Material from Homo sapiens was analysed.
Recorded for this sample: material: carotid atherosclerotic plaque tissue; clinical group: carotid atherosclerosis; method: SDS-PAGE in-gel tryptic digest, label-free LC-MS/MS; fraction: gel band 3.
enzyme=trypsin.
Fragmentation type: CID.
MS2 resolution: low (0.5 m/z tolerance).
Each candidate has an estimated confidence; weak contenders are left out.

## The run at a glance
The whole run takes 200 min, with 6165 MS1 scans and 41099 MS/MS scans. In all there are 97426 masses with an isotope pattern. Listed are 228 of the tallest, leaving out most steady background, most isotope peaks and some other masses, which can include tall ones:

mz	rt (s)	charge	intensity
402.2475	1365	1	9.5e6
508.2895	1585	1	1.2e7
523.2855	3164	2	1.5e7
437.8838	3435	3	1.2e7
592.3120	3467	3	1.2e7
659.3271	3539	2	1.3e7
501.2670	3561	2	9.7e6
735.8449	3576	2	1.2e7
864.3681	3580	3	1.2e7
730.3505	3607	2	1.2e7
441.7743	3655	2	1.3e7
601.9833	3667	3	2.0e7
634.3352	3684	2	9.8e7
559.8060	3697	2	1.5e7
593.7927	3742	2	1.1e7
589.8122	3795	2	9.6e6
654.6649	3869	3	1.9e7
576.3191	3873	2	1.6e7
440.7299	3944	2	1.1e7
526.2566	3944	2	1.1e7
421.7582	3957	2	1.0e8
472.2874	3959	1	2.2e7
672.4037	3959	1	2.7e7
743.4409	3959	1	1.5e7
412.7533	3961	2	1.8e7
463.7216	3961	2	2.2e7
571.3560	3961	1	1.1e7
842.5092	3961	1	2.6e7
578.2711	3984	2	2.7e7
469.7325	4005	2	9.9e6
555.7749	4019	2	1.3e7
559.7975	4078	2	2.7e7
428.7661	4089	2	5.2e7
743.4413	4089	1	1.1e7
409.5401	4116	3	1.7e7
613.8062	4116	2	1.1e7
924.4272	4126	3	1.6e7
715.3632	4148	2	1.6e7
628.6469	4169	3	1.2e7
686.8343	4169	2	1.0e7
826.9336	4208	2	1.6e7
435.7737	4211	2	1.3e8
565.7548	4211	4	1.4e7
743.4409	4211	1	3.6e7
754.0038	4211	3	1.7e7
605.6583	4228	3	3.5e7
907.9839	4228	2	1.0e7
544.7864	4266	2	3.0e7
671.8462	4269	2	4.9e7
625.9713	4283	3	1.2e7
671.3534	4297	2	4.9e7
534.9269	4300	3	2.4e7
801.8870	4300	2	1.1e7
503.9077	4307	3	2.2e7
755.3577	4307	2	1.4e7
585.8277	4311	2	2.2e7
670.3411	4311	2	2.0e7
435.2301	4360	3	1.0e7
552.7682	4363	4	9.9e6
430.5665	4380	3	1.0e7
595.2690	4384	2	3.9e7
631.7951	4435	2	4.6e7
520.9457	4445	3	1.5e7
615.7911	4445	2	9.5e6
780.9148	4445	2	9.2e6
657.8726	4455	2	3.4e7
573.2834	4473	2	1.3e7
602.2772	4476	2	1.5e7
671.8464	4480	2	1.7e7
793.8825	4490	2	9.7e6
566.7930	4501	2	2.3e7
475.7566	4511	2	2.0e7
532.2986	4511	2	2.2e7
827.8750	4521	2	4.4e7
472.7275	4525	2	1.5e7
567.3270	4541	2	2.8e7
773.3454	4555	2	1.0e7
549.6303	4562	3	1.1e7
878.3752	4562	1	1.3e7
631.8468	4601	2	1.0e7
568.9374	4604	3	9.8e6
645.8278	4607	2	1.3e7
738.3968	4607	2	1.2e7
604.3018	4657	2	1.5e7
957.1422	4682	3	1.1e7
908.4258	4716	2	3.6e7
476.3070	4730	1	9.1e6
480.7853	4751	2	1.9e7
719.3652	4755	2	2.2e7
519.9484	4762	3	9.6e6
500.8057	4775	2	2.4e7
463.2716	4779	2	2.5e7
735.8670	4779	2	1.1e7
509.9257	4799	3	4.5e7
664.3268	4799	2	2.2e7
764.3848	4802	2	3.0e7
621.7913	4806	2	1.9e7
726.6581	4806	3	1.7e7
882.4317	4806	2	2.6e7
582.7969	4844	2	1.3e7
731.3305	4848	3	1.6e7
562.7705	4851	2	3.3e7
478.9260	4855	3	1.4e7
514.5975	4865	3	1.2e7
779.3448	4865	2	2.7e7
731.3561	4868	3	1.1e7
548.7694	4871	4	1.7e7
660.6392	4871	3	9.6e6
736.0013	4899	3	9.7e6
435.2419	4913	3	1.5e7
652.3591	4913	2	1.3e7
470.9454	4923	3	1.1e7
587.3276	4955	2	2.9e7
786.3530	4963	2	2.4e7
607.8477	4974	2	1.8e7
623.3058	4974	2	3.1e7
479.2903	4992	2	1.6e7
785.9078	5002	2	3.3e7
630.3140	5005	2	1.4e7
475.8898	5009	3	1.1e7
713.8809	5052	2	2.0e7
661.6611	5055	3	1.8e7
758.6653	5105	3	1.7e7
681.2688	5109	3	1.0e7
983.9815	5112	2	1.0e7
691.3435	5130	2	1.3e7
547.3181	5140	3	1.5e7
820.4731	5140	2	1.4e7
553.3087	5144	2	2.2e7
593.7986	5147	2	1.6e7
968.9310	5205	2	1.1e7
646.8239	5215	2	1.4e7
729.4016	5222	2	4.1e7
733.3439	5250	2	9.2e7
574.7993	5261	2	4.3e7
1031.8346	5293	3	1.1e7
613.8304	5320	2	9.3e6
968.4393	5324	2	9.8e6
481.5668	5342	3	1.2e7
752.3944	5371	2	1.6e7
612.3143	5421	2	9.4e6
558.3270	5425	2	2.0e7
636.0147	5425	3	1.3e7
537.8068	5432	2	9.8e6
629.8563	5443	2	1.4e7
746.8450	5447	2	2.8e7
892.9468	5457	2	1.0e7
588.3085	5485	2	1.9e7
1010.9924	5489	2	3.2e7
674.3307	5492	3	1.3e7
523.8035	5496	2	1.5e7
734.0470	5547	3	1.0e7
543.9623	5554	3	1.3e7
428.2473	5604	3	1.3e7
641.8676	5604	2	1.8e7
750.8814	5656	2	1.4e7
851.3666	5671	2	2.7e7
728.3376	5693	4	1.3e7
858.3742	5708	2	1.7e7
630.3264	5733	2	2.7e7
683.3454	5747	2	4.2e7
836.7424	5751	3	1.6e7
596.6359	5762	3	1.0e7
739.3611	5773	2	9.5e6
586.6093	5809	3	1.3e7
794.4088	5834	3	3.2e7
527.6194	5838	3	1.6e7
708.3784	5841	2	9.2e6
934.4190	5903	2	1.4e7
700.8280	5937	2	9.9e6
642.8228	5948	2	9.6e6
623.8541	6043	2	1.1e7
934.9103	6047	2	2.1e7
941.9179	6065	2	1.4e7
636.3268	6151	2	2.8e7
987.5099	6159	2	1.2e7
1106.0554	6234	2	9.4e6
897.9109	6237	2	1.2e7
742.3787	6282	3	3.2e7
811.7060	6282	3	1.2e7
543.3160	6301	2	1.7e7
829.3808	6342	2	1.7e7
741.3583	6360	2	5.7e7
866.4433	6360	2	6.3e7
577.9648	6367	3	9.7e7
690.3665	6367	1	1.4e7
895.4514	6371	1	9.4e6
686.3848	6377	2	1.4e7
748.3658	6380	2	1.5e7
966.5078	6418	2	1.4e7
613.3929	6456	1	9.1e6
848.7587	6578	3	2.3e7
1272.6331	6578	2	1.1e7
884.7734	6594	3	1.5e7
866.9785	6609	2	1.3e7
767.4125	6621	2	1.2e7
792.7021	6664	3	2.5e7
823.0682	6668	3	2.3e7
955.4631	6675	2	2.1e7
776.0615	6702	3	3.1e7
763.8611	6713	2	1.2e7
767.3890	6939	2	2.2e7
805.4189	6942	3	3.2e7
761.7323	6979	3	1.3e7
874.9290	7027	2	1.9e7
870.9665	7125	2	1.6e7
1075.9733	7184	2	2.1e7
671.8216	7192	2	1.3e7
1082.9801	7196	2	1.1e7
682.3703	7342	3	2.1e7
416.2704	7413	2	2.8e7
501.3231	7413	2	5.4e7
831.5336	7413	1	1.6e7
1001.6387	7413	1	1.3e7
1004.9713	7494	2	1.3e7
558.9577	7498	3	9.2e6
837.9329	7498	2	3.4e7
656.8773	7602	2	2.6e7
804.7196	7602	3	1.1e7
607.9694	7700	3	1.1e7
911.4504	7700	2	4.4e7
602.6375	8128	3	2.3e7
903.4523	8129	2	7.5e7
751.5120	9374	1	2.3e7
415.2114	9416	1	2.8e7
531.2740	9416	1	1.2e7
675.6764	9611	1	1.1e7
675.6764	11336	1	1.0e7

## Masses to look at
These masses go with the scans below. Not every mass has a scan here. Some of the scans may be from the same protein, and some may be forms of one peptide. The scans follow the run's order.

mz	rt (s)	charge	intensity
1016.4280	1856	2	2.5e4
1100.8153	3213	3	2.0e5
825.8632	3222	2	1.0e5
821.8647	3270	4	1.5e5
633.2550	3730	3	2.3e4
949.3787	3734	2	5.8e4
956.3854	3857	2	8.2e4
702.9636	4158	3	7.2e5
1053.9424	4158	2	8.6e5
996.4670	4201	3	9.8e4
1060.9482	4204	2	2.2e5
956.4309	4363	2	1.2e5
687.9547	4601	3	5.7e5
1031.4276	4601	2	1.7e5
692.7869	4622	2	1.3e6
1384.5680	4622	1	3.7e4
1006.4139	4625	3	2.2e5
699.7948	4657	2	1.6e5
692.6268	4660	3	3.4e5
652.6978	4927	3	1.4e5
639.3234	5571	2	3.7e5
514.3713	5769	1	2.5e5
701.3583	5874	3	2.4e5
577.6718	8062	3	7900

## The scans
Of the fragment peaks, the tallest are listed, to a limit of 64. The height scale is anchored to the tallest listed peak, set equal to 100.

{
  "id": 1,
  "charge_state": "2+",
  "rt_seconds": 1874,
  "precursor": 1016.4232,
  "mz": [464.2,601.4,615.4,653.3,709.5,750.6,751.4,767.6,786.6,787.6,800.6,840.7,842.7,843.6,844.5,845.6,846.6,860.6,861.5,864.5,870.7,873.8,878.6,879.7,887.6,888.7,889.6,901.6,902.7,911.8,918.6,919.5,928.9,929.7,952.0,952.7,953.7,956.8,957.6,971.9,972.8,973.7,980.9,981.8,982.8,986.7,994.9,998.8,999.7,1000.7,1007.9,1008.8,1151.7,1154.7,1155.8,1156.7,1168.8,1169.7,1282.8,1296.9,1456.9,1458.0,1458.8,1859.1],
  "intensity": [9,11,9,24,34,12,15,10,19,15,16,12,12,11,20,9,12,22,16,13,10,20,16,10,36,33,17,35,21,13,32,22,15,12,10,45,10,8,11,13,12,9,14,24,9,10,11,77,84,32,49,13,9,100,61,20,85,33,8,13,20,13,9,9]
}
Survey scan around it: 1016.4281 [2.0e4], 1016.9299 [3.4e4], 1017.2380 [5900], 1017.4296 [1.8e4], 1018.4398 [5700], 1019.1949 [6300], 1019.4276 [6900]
Peptide call: TGQC[+57.0215]EC[+71.0371]QPGITGQHC[+57.0215]ER 0.90
Protein: Laminin subunit gamma-1 (LAMC1, P11047)
Assigned peaks: 1154.7 is y10+, 1155.8 is y10+ isotope, 1007.9 is precursor-H2O++, 887.6 is y7+, 1000.7 is y8+, 1456.9 is y12+, 873.8 is y14++, 786.6 is y6+, 878.6 is b7+, 1458.0 is y12+ isotope, 750.6 is b6+, 601.4 is y4+, 879.7 is b7+ isotope, 464.2 is y3+, 1282.8 is y11+

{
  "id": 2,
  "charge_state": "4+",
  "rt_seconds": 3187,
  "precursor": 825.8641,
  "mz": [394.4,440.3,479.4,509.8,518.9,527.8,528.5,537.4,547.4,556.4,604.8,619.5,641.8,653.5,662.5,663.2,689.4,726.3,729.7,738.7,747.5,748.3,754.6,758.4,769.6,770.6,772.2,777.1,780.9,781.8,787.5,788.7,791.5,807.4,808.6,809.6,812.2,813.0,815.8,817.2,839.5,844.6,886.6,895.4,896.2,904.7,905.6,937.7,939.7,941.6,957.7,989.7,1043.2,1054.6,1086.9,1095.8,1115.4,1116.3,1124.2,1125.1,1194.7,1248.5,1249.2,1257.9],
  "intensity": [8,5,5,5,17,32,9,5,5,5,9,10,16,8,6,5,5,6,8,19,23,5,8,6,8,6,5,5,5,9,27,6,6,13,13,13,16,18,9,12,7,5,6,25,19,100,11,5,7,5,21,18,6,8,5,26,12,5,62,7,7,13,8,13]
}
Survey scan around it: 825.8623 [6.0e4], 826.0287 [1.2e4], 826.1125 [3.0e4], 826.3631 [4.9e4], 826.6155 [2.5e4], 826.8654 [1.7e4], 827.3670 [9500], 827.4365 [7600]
Peptide call: GPAGP[+15.9949]P[+15.9949]GGP[+15.9949]GDKGDP[+15.9949]GEDGQP[+15.9949]GPDGPP[+15.9949]GPAGTTGQR 0.20 / GP[+15.9949]AGPP[+15.9949]GGP[+15.9949]GDKGDP[+15.9949]GEDGQP[+15.9949]GPDGPP[+15.9949]GPAGTTGQR 0.20
Protein: Collagen alpha-2(V) chain (COL5A2, P05997), if the peptide is right
Assigned peaks (top candidate): 904.7 is b20++, 1124.2 is b25++, 527.8 is y11++, 787.5 is y8+, 1095.8 is b24++ or y23-H2O++, 747.5 is y16++, 957.7 is y10+, 989.7 is b22++, 518.9 is b12++, 812.2 is b18++, 1257.9 is b28++, 1115.4 is b25-H2O++, 619.5 is y6+, 769.6 is y8-H2O+, 754.6 is b17++, 394.4 is y8++, 1054.6 is y11+, 939.7 is y10-H2O+, 662.5 is y14++, 844.6 is y9+, 479.4 is y10++

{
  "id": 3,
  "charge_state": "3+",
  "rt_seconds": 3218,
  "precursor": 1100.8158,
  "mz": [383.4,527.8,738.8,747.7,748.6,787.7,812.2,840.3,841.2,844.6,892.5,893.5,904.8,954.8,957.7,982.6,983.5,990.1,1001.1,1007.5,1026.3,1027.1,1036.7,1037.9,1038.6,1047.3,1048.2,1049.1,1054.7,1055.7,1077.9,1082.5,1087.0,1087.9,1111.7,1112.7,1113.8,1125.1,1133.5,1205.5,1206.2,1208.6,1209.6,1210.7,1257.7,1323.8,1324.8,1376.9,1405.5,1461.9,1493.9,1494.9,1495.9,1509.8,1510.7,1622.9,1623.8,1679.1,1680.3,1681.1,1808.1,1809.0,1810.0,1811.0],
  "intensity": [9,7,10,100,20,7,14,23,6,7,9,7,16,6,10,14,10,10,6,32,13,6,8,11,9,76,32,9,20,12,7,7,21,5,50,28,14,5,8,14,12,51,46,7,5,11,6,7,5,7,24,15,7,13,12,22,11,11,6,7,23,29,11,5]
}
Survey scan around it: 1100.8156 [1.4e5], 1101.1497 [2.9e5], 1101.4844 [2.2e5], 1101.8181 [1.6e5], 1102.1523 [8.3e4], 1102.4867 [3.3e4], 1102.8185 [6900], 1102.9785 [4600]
Peptide call: GPAGP[+15.9949]P[+15.9949]GGP[+15.9949]GDKGDP[+15.9949]GEDGQP[+15.9949]GPDGPP[+15.9949]GPAGTTGQR 0.30 / GP[+15.9949]AGPP[+15.9949]GGP[+15.9949]GDKGDP[+15.9949]GEDGQP[+15.9949]GPDGPP[+15.9949]GPAGTTGQR 0.05
Protein: Collagen alpha-2(V) chain (COL5A2, P05997), if the peptide is right
Assigned peaks (top candidate): 747.7 is y16++, 1047.3 is y22++, 1208.6 is b14+, 1111.7 is y12+, 1209.6 is b14+ isotope, 1112.7 is y12+ isotope, 1493.9 is y16+, 840.3 is y18++ or b19++, 1054.7 is y11+, 904.8 is b20++, 1494.9 is y16+ isotope, 812.2 is b18++, 1509.8 is y32++, 1026.3 is y33+++, 1055.7 is y11+ isotope, 1323.8 is y14+, 957.7 is y10+, 1036.7 is b12+ or y11-H2O+, 787.7 is y8+, 527.8 is y11++, 844.6 is y9+, 1324.8 is y14+ isotope, 1257.7 is b28++

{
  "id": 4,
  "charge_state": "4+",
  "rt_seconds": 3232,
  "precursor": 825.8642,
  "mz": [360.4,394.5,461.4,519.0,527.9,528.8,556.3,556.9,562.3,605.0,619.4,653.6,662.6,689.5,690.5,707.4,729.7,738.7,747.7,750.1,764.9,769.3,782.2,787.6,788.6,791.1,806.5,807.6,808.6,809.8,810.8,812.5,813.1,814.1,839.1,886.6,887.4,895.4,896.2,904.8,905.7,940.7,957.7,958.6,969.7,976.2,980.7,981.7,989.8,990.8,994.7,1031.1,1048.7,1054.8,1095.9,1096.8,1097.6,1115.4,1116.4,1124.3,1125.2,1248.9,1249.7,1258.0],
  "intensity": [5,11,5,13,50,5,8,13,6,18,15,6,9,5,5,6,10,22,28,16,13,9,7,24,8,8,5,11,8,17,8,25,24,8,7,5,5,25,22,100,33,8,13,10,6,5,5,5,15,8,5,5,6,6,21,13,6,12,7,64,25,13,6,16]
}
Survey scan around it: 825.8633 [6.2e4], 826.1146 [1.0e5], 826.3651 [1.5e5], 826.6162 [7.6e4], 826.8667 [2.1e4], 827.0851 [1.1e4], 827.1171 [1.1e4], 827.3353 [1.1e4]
Peptide call: GPAGP[+15.9949]P[+15.9949]GGP[+15.9949]GDKGDP[+15.9949]GEDGQP[+15.9949]GPDGPP[+15.9949]GPAGTTGQR 0.15 / GP[+15.9949]AGPP[+15.9949]GGP[+15.9949]GDKGDP[+15.9949]GEDGQP[+15.9949]GPDGPP[+15.9949]GPAGTTGQR 0.15
Protein: Collagen alpha-2(V) chain (COL5A2, P05997), if the peptide is right
Assigned peaks (top candidate): 904.8 is b20++, 1124.3 is b25++, 527.9 is y11++, 747.7 is y16++, 787.6 is y8+, 1095.9 is b24++ or y23-H2O++, 605.0 is b14++, 1258.0 is b28++, 989.8 is b22++, 619.4 is y6+, 519.0 is b12++, 957.7 is y10+, 1248.9 is b28-H2O++, 1115.4 is b25-H2O++, 394.5 is y8++, 958.6 is y10+ isotope, 662.6 is y14++, 556.3 is y12++, 788.6 is y8+ isotope, 1054.8 is y11+, 562.3 is y5+, 461.4 is y4+, 690.5 is y7+, 980.7 is b22-H2O++, 360.4 is y3+

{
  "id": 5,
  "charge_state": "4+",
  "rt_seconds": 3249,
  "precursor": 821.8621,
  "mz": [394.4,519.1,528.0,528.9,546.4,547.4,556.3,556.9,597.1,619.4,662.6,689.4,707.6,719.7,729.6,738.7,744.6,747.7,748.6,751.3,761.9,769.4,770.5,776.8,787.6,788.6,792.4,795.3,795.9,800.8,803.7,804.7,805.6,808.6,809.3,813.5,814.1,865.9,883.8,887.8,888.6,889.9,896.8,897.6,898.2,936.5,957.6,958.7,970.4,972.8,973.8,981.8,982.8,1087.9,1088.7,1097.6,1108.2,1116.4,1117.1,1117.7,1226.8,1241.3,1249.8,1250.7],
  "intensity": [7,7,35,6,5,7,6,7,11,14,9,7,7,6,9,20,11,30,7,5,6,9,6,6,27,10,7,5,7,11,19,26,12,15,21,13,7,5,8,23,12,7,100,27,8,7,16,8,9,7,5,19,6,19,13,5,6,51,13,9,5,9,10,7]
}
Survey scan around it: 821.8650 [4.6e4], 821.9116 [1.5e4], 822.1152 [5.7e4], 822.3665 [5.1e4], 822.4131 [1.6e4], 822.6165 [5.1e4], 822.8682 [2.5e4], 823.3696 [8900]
Peptide call: GPAGP[+15.9949]P[+15.9949]GGP[+15.9949]GDKGDPGEDGQP[+15.9949]GPDGPP[+15.9949]GPAGTTGQR 0.10 / GP[+15.9949]AGPP[+15.9949]GGP[+15.9949]GDKGDPGEDGQP[+15.9949]GPDGPP[+15.9949]GPAGTTGQR 0.10 / GPAGP[+15.9949]P[+15.9949]GGPGDKGDP[+15.9949]GEDGQP[+15.9949]GPDGPP[+15.9949]GPAGTTGQR 0.10 / GP[+15.9949]AGPP[+15.9949]GGPGDKGDP[+15.9949]GEDGQP[+15.9949]GPDGPP[+15.9949]GPAGTTGQR 0.10
Protein: Collagen alpha-2(V) chain (COL5A2, P05997), if the peptide is right
Assigned peaks (top candidate): 896.8 is b20++, 1116.4 is b25++, 528.0 is y11++, 747.7 is y16++, 787.6 is y8+, 981.8 is b22++ or y21-H2O++, 1087.9 is b24++ or y23-H2O++, 957.6 is y10+, 619.4 is y6+, 1249.8 is b28++, 788.6 is y8+ isotope, 662.6 is y14++, 769.4 is y8-H2O+, 958.7 is y10+ isotope, 394.4 is y8++, 556.3 is y12++, 1226.8 is y13+

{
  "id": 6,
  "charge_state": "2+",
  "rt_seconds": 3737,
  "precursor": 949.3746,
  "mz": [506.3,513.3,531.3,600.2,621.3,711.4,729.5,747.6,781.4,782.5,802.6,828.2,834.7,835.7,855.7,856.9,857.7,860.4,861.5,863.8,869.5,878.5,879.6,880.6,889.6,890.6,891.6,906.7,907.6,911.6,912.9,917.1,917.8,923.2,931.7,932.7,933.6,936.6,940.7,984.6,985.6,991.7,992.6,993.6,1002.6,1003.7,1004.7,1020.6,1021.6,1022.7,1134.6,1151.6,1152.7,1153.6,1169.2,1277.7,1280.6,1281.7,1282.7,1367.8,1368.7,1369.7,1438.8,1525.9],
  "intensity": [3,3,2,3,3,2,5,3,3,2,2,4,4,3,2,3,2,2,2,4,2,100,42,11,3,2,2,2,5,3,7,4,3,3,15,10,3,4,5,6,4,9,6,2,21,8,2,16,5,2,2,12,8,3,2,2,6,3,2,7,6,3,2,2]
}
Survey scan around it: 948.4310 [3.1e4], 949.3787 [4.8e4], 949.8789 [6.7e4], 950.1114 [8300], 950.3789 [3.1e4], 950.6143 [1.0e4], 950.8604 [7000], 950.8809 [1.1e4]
Peptide call: ATAESASEC[+57.0215]LPC[+57.0215]DC[+57.0215]NGR 0.99
Protein: Laminin subunit gamma-1 (LAMC1, P11047)
Assigned peaks: 878.5 is y7+, 879.6 is y7+ isotope, 1002.6 is b10-H2O+, 1020.6 is b10+, 1151.6 is y9+, 991.7 is y8+, 1152.7 is y9+ isotope, 1003.7 is b10-H2O+ isotope, 1367.8 is y11+, 1280.6 is y10+, 1368.7 is y11+ isotope, 940.7 is precursor-H2O++, 907.6 is b9+, 1021.6 is b10+ isotope, 729.5 is b8-H2O+, 506.3 is y4+, 889.6 is b9-H2O+, 747.6 is b8+, 1281.7 is y10+ isotope, 621.3 is y5+, 781.4 is y6+, 890.6 is b9-H2O+ isotope, 1438.8 is y12+, 861.5 is y7-NH3+, 1134.6 is y9-NH3+, 531.3 is b6+, 1277.7 is b12+

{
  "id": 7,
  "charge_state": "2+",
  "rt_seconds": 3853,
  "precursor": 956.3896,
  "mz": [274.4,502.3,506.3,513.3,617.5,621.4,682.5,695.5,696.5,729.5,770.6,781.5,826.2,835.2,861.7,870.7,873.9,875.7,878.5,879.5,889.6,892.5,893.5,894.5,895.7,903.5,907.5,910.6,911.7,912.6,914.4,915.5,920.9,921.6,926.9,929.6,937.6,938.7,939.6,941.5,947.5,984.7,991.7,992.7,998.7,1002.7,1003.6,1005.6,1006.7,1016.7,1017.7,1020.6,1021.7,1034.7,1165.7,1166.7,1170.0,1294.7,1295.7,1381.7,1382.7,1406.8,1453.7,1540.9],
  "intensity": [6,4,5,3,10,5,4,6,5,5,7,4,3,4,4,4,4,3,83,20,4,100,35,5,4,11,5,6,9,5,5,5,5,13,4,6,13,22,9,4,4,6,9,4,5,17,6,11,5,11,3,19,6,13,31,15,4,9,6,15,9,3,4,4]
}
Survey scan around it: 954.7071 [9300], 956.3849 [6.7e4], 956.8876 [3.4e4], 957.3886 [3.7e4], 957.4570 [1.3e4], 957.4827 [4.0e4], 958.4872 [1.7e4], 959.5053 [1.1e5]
Against scan 6, the neutral mass is about 14.03 Da heavier. The peaks in common include scan 6's b9+, b10+, y4+ and y5+. Shifted by that mass: scan 6's y7+ to 892.5, y8+ to 1005.6, y9+ to 1165.7, y10+ to 1294.7, y11+ to 1381.7.
Peptide call: ATAESASEC[+57.0215]LPC[+71.0371]DC[+57.0215]NGR 0.70
Protein: Laminin subunit gamma-1 (LAMC1, P11047), if the peptide is right
Assigned peaks: 892.5 is y7+, 893.5 is y7+ isotope, 1165.7 is y9+, 1020.6 is b10+, 1002.7 is b10-H2O+, 1381.7 is y11+, 1166.7 is y9+ isotope, 1005.6 is y8+, 1294.7 is y10+, 1382.7 is y11+ isotope, 770.6 is y13++, 1003.6 is b10-H2O+ isotope, 1021.7 is b10+ isotope, 1295.7 is y10+ isotope, 1006.7 is y8+ isotope, 907.5 is b9+, 506.3 is y4+, 729.5 is b8-H2O+, 621.4 is y5+, 870.7 is y15++, 889.6 is b9-H2O+, 947.5 is precursor-H2O++, 835.2 is y14++, 1406.8 is b13+, 513.3 is b6-H2O+

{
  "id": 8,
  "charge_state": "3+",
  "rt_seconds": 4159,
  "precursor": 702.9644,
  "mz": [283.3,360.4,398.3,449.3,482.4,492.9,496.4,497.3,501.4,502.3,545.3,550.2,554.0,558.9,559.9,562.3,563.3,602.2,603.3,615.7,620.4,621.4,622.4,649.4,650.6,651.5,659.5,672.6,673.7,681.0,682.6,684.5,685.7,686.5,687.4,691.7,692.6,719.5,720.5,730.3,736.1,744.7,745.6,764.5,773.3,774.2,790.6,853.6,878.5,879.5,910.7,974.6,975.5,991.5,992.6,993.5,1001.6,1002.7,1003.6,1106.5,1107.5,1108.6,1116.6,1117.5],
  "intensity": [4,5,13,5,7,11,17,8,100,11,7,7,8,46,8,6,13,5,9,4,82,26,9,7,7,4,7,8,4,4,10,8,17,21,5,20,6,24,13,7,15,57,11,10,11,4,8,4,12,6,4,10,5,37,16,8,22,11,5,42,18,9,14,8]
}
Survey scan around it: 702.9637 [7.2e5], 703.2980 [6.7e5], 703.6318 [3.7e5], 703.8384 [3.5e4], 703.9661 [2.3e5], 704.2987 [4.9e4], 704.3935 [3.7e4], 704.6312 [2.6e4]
Peptide call: LC[+57.0215]QC[+57.0215]SDNIDPNAVGNC[+57.0215]NR 0.99
Protein: Laminin subunit gamma-1 (LAMC1, P11047)
Assigned peaks: 501.4 is y9++, 620.4 is y5+, 744.7 is b13++, 558.9 is y10++, 1106.5 is b9+, 991.5 is b8+, 719.5 is y6+, 1001.6 is y9+, 1107.5 is b9+ isotope, 496.4 is b8++, 992.6 is b8+ isotope, 1116.6 is y10+, 563.3 is y4+, 720.5 is y6+ isotope, 878.5 is b7+, 1002.7 is y9+ isotope, 773.3 is b14++ or y14++, 974.6 is b8-NH3+, 603.3 is y5-NH3+, 1117.5 is y10+ isotope, 672.6 is y12++, 790.6 is y7+, 554.0 is b9++, 649.4 is b5+, 659.5 is b11++, 562.3 is b4+, 879.5 is b7+ isotope, 449.3 is y3+, 975.5 is b8-NH3+ isotope, 360.4 is y6++, 853.6 is y15++

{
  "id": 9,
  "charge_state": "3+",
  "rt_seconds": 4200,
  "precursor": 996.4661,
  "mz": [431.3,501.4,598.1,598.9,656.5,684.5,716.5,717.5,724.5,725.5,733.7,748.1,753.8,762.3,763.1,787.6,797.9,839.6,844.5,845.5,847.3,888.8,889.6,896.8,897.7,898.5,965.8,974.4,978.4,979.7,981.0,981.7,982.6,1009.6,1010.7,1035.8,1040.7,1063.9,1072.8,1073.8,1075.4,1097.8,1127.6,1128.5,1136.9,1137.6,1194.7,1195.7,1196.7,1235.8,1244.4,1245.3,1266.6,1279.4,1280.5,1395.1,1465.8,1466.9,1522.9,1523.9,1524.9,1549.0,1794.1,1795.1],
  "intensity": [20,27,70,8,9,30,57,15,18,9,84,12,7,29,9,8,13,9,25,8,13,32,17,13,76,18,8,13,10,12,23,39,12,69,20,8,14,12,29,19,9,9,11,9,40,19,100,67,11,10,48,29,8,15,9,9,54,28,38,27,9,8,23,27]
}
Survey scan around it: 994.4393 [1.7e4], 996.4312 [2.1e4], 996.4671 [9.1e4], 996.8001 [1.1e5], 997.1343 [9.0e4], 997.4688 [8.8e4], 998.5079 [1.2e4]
Peptide call: GDRGDP[+15.9949]GPAGLP[+15.9949]GSQGAP[+15.9949]GTPGPVGAP[+15.9949]GDAGQR 0.70
Protein: Collagen alpha-2(V) chain (COL5A2, P05997), if the peptide is right
Assigned peaks: 1194.7 is y13+, 733.7 is y16++, 897.7 is b20++, 598.1 is y13++, 1009.6 is b11+, 1195.7 is y13+ isotope, 716.5 is y7+, 1465.8 is y16+ or y32++, 1244.4 is y28++, 1136.9 is b26++, 1522.9 is b17+, 888.8 is b20-H2O++, 762.3 is b17++, 1072.8 is b24++, 501.4 is b5+, 1523.9 is b17+ isotope, 844.5 is y9+, 1010.7 is b11+ isotope, 431.3 is y4+, 724.5 is y16-H2O++, 1279.4 is b29++, 717.5 is y7+ isotope, 1040.7 is y11+, 847.3 is b19++, 974.4 is b22++, 1075.4 is y24++, 1097.8 is y12+, 839.6 is b9+, 787.6 is y8+, 1266.6 is b14+, 965.8 is b22-H2O++, 845.5 is y9+ isotope, 753.8 is b17-NH3++

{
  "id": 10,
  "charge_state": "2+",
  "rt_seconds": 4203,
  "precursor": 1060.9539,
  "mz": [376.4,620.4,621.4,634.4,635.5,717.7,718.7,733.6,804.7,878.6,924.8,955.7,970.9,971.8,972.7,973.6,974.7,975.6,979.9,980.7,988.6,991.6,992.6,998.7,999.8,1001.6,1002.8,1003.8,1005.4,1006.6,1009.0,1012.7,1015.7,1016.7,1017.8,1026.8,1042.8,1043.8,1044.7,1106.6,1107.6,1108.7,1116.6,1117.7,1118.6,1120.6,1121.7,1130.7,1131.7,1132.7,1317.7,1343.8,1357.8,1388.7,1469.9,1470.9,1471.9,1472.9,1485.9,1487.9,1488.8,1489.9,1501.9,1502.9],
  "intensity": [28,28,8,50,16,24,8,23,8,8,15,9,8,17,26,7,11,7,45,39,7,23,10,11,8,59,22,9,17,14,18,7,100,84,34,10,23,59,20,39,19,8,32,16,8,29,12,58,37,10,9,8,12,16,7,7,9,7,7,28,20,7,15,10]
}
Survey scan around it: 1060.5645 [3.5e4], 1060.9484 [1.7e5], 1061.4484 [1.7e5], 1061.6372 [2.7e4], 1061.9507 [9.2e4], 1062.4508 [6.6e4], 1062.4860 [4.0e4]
Against scan 8, this peptide measures about 14.02 Da heavier. Recurring here: scan 8's b8+ and b9+. Shifted by that mass: scan 8's y5+ to 634.4, y6+ to 733.6, y7+ to 804.7, y9+ to 1015.7, y10+ to 1130.7.
Peptide call: LC[+57.0215]QC[+57.0215]SDNIDPNAVGNC[+71.0371]NR 0.65
Protein: Laminin subunit gamma-1 (LAMC1, P11047), if the peptide is right
Assigned peaks: 1015.7 is y9+, 1130.7 is y10+, 634.4 is y5+, 1106.6 is b9+, 1131.7 is y10+ isotope, 1487.9 is b13+, 991.6 is b8+, 733.6 is y6+, 1488.8 is b13+ isotope, 1107.6 is b9+ isotope, 635.5 is y5+ isotope, 1388.7 is b12+, 924.8 is y16++, 1357.8 is y12+, 974.7 is b8-NH3+, 992.6 is b8+ isotope, 1317.7 is b11+, 804.7 is y7+, 1470.9 is b13-NH3+, 1469.9 is b13-H2O+, 975.6 is b8-NH3+ isotope

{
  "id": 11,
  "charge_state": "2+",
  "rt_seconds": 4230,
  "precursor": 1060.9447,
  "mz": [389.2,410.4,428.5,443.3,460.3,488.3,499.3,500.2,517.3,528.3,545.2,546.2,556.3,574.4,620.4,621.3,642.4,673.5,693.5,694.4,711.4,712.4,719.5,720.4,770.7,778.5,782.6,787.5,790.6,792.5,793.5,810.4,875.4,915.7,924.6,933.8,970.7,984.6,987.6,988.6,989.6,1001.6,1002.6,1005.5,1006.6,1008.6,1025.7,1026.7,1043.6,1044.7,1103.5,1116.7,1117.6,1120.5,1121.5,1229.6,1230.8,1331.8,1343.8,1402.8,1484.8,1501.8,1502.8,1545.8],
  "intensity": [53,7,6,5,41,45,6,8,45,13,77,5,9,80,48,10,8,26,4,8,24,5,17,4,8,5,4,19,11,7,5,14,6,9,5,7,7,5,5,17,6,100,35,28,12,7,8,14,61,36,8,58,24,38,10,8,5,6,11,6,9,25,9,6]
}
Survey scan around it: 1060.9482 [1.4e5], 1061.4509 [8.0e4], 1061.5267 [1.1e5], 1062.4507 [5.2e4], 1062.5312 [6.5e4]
Against scan 8, this peptide measures about 14.00 Da heavier. The peaks in common include that scan's y5+, y6+, y7+, y9+ and y10+. Shifted by that mass: that scan's b8+ to 1005.5, b9+ to 1120.5.
Peptide call: LC[+57.0215]QC[+71.0371]SDNIDPNAVGNC[+57.0215]NR 0.70
Protein: Laminin subunit gamma-1 (LAMC1, P11047), if the peptide is right
Assigned peaks: 1001.6 is y9+, 1116.7 is y10+, 620.4 is y5+, 1120.5 is b9+, 1002.6 is y9+ isotope, 1005.5 is b8+, 1501.8 is b13+, 1117.6 is y10+ isotope, 988.6 is b8-NH3+, 719.5 is y6+, 1006.6 is b8+ isotope, 1343.8 is y12+, 790.6 is y7+, 1121.5 is b9+ isotope, 621.3 is y5+ isotope, 1502.8 is b13+ isotope, 915.7 is y16-H2O++, 1229.6 is y11+, 1103.5 is b9-NH3+, 1402.8 is b12+, 1545.8 is y14+, 1331.8 is b11+, 989.6 is b8-NH3+ isotope, 875.4 is b7-NH3+, 778.5 is b6+, 984.6 is y9-NH3+, 924.6 is y16++, 987.6 is b8-H2O+, 1230.8 is y11+ isotope, 720.4 is y6+ isotope

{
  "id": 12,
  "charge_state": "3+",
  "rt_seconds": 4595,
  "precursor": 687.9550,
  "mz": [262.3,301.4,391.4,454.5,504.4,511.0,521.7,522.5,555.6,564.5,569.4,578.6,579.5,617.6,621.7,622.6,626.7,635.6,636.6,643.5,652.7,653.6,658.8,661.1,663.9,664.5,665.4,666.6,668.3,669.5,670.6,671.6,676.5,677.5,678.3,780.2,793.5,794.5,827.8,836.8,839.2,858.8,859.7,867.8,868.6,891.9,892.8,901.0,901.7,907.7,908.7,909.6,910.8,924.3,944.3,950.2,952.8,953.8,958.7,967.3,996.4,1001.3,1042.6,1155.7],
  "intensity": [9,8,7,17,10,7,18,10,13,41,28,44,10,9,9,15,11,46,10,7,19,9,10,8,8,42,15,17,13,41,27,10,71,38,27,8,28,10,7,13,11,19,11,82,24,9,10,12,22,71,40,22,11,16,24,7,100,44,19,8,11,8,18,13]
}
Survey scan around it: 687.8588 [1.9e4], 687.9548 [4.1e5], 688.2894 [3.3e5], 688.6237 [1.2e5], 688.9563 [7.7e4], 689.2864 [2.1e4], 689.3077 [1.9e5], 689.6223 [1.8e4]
Peptide call: ASGLGDHC[+57.0215]EDINEC[+57.0215]LEDK 0.99
Protein: Latent-transforming growth factor beta-binding protein 1 (LTBP1, Q14766)
Assigned peaks: 952.8 is y16++, 867.8 is y14++, 907.7 is y7+, 635.6 is b12++ or y16+++, 578.6 is b11++, 664.5 is y5+, 908.7 is y7+ isotope, 569.4 is b11-H2O++, 793.5 is y6+, 958.7 is b17++, 1042.6 is b10+, 521.7 is y12+++ or b10++, 454.5 is y7++, 924.3 is y15++, 665.4 is y5+ isotope, 1155.7 is b11+, 901.0 is b16++, 839.2 is y13++, 504.4 is y4+, 794.5 is y6+ isotope, 262.3 is y2+, 301.4 is a4+, 780.2 is b14++, 391.4 is y3+, 511.0 is y8++

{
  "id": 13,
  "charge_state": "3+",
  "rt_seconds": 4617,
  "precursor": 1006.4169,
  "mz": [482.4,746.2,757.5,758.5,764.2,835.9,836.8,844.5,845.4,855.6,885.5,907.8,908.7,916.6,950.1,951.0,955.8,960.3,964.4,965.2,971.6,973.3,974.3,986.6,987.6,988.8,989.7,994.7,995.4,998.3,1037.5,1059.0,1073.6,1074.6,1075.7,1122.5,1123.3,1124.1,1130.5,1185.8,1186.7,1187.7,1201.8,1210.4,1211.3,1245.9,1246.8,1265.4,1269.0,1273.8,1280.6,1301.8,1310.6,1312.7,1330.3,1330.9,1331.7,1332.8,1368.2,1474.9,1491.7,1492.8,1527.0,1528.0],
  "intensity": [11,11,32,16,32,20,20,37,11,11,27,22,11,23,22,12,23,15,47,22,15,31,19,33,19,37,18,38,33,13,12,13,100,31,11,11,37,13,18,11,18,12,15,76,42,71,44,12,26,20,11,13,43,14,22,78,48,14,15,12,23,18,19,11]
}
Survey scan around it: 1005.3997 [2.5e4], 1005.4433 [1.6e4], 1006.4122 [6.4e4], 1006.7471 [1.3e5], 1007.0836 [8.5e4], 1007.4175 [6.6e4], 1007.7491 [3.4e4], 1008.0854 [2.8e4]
Peptide call: LGNNEAC[+71.0371]SSC[+57.0215]HC[+57.0215]SPVGSLSTQC[+57.0215]DSYGR 0.70
Protein: Laminin subunit gamma-1 (LAMC1, P11047), if the peptide is right
Assigned peaks: 1073.6 is y9+, 1330.9 is y12+, 1210.4 is y21++, 1245.9 is y22++, 1331.7 is y12+ isotope, 844.5 is b15++, 1123.3 is y20++, 986.6 is y8+, 764.2 is y14++, 757.5 is y6+, 1074.6 is y9+ isotope, 973.3 is b18++, 885.5 is y7+, 1491.7 is b13+, 916.6 is b17++, 950.1 is y25+++, 1273.8 is y11+, 987.6 is y8+ isotope, 1186.7 is y10+, 1492.8 is b13+ isotope, 758.5 is y6+ isotope, 1187.7 is y10+ isotope, 482.4 is y4+

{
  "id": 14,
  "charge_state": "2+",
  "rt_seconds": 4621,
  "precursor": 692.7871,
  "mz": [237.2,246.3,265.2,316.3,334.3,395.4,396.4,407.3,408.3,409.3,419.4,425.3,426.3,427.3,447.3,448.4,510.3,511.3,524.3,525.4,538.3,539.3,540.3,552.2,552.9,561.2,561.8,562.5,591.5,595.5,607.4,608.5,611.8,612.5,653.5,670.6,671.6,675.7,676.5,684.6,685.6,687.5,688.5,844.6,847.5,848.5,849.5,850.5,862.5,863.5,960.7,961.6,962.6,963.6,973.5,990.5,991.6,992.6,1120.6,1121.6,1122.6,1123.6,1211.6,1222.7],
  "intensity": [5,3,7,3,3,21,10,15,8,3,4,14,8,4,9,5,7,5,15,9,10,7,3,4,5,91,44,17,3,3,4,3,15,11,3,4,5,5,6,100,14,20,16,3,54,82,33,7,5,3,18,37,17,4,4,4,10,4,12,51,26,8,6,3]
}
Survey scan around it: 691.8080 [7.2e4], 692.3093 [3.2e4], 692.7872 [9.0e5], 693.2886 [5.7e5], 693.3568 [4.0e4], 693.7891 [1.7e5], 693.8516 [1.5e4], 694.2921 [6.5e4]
Peptide call: YTC[+57.0215]IC[+57.0215]YEGYR 0.99
Protein: Latent-transforming growth factor beta-binding protein 1 (LTBP1, Q14766)
Assigned peaks: 561.2 is y8++, 847.5 is y6+, 395.4 is y3+, 687.5 is y5+, 960.7 is y7+, 407.3 is b3-H2O+, 524.3 is y4+, 425.3 is b3+, 1120.6 is y8+, 538.3 is b4+, 510.3 is a4+, 265.2 is b2+, 237.2 is a2+, 990.5 is b7+

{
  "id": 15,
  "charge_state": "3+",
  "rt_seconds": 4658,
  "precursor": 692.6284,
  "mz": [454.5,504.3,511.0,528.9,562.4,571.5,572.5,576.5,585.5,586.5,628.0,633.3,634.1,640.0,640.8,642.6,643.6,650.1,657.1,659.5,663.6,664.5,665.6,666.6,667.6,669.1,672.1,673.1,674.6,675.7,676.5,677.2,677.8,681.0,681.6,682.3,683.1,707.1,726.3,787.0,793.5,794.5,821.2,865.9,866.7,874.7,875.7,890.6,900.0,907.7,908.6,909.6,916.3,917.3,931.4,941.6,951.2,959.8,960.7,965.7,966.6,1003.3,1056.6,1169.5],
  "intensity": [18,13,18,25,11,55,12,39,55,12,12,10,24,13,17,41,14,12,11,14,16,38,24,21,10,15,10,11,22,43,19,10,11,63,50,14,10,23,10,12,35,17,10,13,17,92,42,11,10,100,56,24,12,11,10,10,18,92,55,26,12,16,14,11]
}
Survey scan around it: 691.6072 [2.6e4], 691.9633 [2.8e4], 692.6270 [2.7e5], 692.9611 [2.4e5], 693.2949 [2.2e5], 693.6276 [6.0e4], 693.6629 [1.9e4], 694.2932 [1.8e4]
Relative to scan 12, the neutral mass is about 14.02 Da heavier. Recurring here: that scan's y4+, y5+, y6+, y7+ and y7++. Moved by the same mass, divided by the ion's charge: that scan's b10+ to 1056.6, b11+ to 1169.5, b11++ to 585.5, b14++ to 787.0, b17++ to 965.7.
Peptide call: ASGLGDHC[+71.0371]EDINEC[+57.0215]LEDK 0.65
Protein: Latent-transforming growth factor beta-binding protein 1 (LTBP1, Q14766), if the peptide is right
Assigned peaks: 907.7 is y7+, 959.8 is y16++, 874.7 is y14++, 908.6 is y7+ isotope, 585.5 is b11++, 642.6 is b12++, 576.5 is b11-H2O++, 664.5 is y5+, 793.5 is y6+, 965.7 is b17++, 528.9 is b10++, 707.1 is b13++, 454.5 is y7++, 1003.3 is y17++, 1056.6 is b10+, 504.3 is y4+, 787.0 is b14++, 1169.5 is b11+, 890.6 is y7-NH3+, 931.4 is y15++, 941.6 is b9+

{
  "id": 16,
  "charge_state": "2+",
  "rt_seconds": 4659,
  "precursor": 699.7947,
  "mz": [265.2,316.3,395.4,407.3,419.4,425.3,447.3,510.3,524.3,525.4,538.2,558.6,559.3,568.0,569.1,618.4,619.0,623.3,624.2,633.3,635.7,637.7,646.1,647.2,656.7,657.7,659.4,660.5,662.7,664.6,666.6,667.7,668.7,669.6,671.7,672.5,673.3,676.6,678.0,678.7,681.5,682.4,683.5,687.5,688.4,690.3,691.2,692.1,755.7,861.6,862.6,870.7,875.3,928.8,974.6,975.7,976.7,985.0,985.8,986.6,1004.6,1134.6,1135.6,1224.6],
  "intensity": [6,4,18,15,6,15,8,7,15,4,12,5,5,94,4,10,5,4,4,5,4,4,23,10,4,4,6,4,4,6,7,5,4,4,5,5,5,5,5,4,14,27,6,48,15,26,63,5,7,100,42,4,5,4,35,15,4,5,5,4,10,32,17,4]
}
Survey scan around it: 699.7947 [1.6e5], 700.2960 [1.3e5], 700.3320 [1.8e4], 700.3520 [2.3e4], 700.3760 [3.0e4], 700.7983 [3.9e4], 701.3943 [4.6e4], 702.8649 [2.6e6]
Relative to scan 14, the neutral mass is about 14.02 Da heavier. Shared peaks include scan 14's b2+, b3+, b4+, y3+, y4+ and y5+. Shifted by that mass, divided by the ion's charge: that scan's b7+ to 1004.6, y6+ to 861.6, y7+ to 974.6, y8+ to 1134.6, y8++ to 568.0.
Peptide call: YTC[+57.0215]IC[+71.0371]YEGYR 0.90
Protein: Latent-transforming growth factor beta-binding protein 1 (LTBP1, Q14766)
Assigned peaks: 861.6 is y6+, 568.0 is y8++, 691.2 is precursor-H2O++, 687.5 is y5+, 862.6 is y6+ isotope, 974.6 is y7+, 1134.6 is y8+, 395.4 is y3+, 1135.6 is y8+ isotope, 975.7 is y7+ isotope, 524.3 is y4+, 688.4 is y5+ isotope, 425.3 is b3+, 407.3 is b3-H2O+, 538.2 is b4+, 618.4 is y9++, 1004.6 is b7+, 510.3 is a4+, 265.2 is b2+, 875.3 is b6+, 525.4 is y4+ isotope, 1224.6 is b9+

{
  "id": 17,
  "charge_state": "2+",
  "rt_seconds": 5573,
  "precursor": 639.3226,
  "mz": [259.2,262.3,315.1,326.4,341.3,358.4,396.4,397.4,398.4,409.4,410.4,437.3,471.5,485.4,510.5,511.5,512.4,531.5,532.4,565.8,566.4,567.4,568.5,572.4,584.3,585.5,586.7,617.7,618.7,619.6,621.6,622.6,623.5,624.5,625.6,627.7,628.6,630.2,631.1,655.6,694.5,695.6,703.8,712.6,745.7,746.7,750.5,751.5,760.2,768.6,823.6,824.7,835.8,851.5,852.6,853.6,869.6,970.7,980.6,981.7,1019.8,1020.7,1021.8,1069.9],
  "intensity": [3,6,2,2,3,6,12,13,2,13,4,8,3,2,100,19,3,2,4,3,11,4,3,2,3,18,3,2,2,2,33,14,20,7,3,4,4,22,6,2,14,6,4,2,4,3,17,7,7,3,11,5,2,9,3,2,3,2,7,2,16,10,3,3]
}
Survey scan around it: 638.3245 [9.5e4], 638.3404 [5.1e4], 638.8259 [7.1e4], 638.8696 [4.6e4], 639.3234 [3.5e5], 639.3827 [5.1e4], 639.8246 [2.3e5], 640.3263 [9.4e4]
Peptide call: EEPVEALTFSR 0.99
Protein: Latent-transforming growth factor beta-binding protein 1 (LTBP1, Q14766)
Assigned peaks: 510.5 is y4+ or y9++, 623.5 is y5+, 750.5 is b7-H2O+, 1019.8 is y9+, 694.5 is y6+, 409.4 is y3+, 823.6 is y7+, 566.4 is b5-H2O+, 1020.7 is y9+ isotope, 851.5 is b8-H2O+, 437.3 is b4-H2O+, 624.5 is y5+ isotope, 751.5 is b7-H2O+ isotope, 262.3 is y2+, 695.6 is y6+ isotope, 824.7 is y7+ isotope, 567.4 is b5-H2O+ isotope, 410.4 is y3+ isotope, 768.6 is b7+, 259.2 is b2+, 852.6 is b8-H2O+ isotope, 869.6 is b8+, 655.6 is b6+

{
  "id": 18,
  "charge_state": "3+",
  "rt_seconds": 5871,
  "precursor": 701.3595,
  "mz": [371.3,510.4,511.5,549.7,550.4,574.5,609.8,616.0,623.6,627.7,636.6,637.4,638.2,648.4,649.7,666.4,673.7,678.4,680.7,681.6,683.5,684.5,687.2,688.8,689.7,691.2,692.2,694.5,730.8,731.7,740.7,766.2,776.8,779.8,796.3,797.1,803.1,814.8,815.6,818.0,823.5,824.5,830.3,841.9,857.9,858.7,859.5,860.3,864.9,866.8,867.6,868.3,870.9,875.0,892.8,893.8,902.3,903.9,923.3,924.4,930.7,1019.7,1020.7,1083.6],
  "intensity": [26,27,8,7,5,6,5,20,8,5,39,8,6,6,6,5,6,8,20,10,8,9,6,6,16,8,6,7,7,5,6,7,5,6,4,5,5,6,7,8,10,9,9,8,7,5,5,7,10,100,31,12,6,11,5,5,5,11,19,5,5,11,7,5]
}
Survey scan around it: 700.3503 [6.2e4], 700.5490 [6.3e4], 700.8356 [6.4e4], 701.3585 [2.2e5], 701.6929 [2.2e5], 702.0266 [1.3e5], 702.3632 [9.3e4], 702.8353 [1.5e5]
Relative to scan 17, this peptide measures about 824.43 Da heavier. Shared peaks include that scan's y6+, y7+ and y9+. Moved by the same mass: that scan's b2+ to 1083.6 (b10+ here).
Peptide call: C[+57.0215]PLPGTAKEEPVEALTFSR 0.99
Protein: a variant or close relative of Latent-transforming growth factor beta-binding protein 1 (LTBP1, Q14766)
Assigned peaks: 866.8 is y16++, 510.4 is y4+, 371.3 is b3+, 616.0 is y17+++, 923.3 is y17++, 1019.7 is y9+, 823.5 is y7+, 511.5 is y4+ isotope, 818.0 is y15++, 694.5 is y6+, 1020.7 is y9+ isotope, 1083.6 is b10+, 797.1 is b15++

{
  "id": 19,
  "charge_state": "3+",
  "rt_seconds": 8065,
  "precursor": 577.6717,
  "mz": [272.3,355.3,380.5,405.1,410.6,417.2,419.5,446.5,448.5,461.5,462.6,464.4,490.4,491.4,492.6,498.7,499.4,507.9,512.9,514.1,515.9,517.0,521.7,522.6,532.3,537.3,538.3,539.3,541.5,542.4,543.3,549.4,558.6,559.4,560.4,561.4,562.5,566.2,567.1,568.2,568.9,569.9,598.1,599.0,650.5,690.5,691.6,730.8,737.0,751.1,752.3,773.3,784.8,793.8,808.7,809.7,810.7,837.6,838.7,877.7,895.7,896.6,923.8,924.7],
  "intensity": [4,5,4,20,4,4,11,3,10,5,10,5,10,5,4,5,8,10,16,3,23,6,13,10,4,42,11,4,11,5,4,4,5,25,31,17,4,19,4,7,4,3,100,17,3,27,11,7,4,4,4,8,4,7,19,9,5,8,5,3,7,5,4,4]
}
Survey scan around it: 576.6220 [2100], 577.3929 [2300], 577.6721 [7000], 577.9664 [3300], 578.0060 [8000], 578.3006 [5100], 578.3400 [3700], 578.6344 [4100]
Peptide call: VSPPGVLC[+57.0215]LPVLNIPR 0.90
Protein: Protein prune homolog 2 (PRUNE2, Q8WUY3)
Assigned peaks: 598.1 is y10++, 537.3 is b6+, 560.4 is b11++, 808.7 is y7+, 538.3 is b6+ isotope, 541.5 is y9++, 462.6 is b9++, 809.7 is y7+ isotope, 773.3 is y14++, 499.4 is y4+, 461.5 is y8++, 272.3 is y2+, 650.5 is b7+

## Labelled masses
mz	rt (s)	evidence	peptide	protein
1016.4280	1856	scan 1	TGQC[+57.0215]EC[+71.0371]QPGITGQHC[+57.0215]ER	LAMC1
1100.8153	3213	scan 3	GPAGP[+15.9949]P[+15.9949]GGP[+15.9949]GDKGDP[+15.9949]GEDGQP[+15.9949]GPDGPP[+15.9949]GPAGTTGQR (only a guess)	COL5A2, if the peptide is right
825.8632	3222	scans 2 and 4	GPAGP[+15.9949]P[+15.9949]GGP[+15.9949]GDKGDP[+15.9949]GEDGQP[+15.9949]GPDGPP[+15.9949]GPAGTTGQR (only a guess)	COL5A2, if the peptide is right
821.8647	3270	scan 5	GPAGP[+15.9949]P[+15.9949]GGP[+15.9949]GDKGDPGEDGQP[+15.9949]GPDGPP[+15.9949]GPAGTTGQR (only a guess)	COL5A2, if the peptide is right
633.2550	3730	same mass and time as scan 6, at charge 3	ATAESASEC[+57.0215]LPC[+57.0215]DC[+57.0215]NGR	LAMC1
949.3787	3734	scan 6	ATAESASEC[+57.0215]LPC[+57.0215]DC[+57.0215]NGR	LAMC1
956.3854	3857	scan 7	ATAESASEC[+57.0215]LPC[+71.0371]DC[+57.0215]NGR (uncertain)	LAMC1, if the peptide is right
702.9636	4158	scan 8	LC[+57.0215]QC[+57.0215]SDNIDPNAVGNC[+57.0215]NR	LAMC1
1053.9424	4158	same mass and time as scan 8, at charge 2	LC[+57.0215]QC[+57.0215]SDNIDPNAVGNC[+57.0215]NR	LAMC1
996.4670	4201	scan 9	GDRGDP[+15.9949]GPAGLP[+15.9949]GSQGAP[+15.9949]GTPGPVGAP[+15.9949]GDAGQR (uncertain)	COL5A2, if the peptide is right
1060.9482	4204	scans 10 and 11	LC[+57.0215]QC[+71.0371]SDNIDPNAVGNC[+57.0215]NR (uncertain)	LAMC1, if the peptide is right
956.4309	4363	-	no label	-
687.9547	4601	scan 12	ASGLGDHC[+57.0215]EDINEC[+57.0215]LEDK	LTBP1
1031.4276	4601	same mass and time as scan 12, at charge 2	ASGLGDHC[+57.0215]EDINEC[+57.0215]LEDK	LTBP1
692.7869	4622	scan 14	YTC[+57.0215]IC[+57.0215]YEGYR	LTBP1
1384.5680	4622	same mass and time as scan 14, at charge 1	YTC[+57.0215]IC[+57.0215]YEGYR	LTBP1
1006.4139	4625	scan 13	LGNNEAC[+71.0371]SSC[+57.0215]HC[+57.0215]SPVGSLSTQC[+57.0215]DSYGR (uncertain)	LAMC1, if the peptide is right
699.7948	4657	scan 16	YTC[+57.0215]IC[+71.0371]YEGYR	LTBP1
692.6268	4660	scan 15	ASGLGDHC[+71.0371]EDINEC[+57.0215]LEDK (uncertain)	LTBP1, if the peptide is right
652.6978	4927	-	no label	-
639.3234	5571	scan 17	EEPVEALTFSR	LTBP1
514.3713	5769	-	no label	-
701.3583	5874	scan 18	C[+57.0215]PLPGTAKEEPVEALTFSR	a variant or close relative of LTBP1
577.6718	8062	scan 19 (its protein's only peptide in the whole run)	VSPPGVLC[+57.0215]LPVLNIPR	PRUNE2 (rests on one peptide)

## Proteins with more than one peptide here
- Scans 1, 6 and 8: 3 peptides of Laminin subunit gamma-1 (LAMC1, P11047). These scans cover residues 331-347, 827-844 and 951-967 of its 1609 residues. Scans 7, 10, 11 and 13 may belong here too.
- Scans 12, 14, 16, 17 and 18: 4 peptides of Latent-transforming growth factor beta-binding protein 1 (LTBP1, Q14766) or of its close relatives. Scan 15 may belong here too.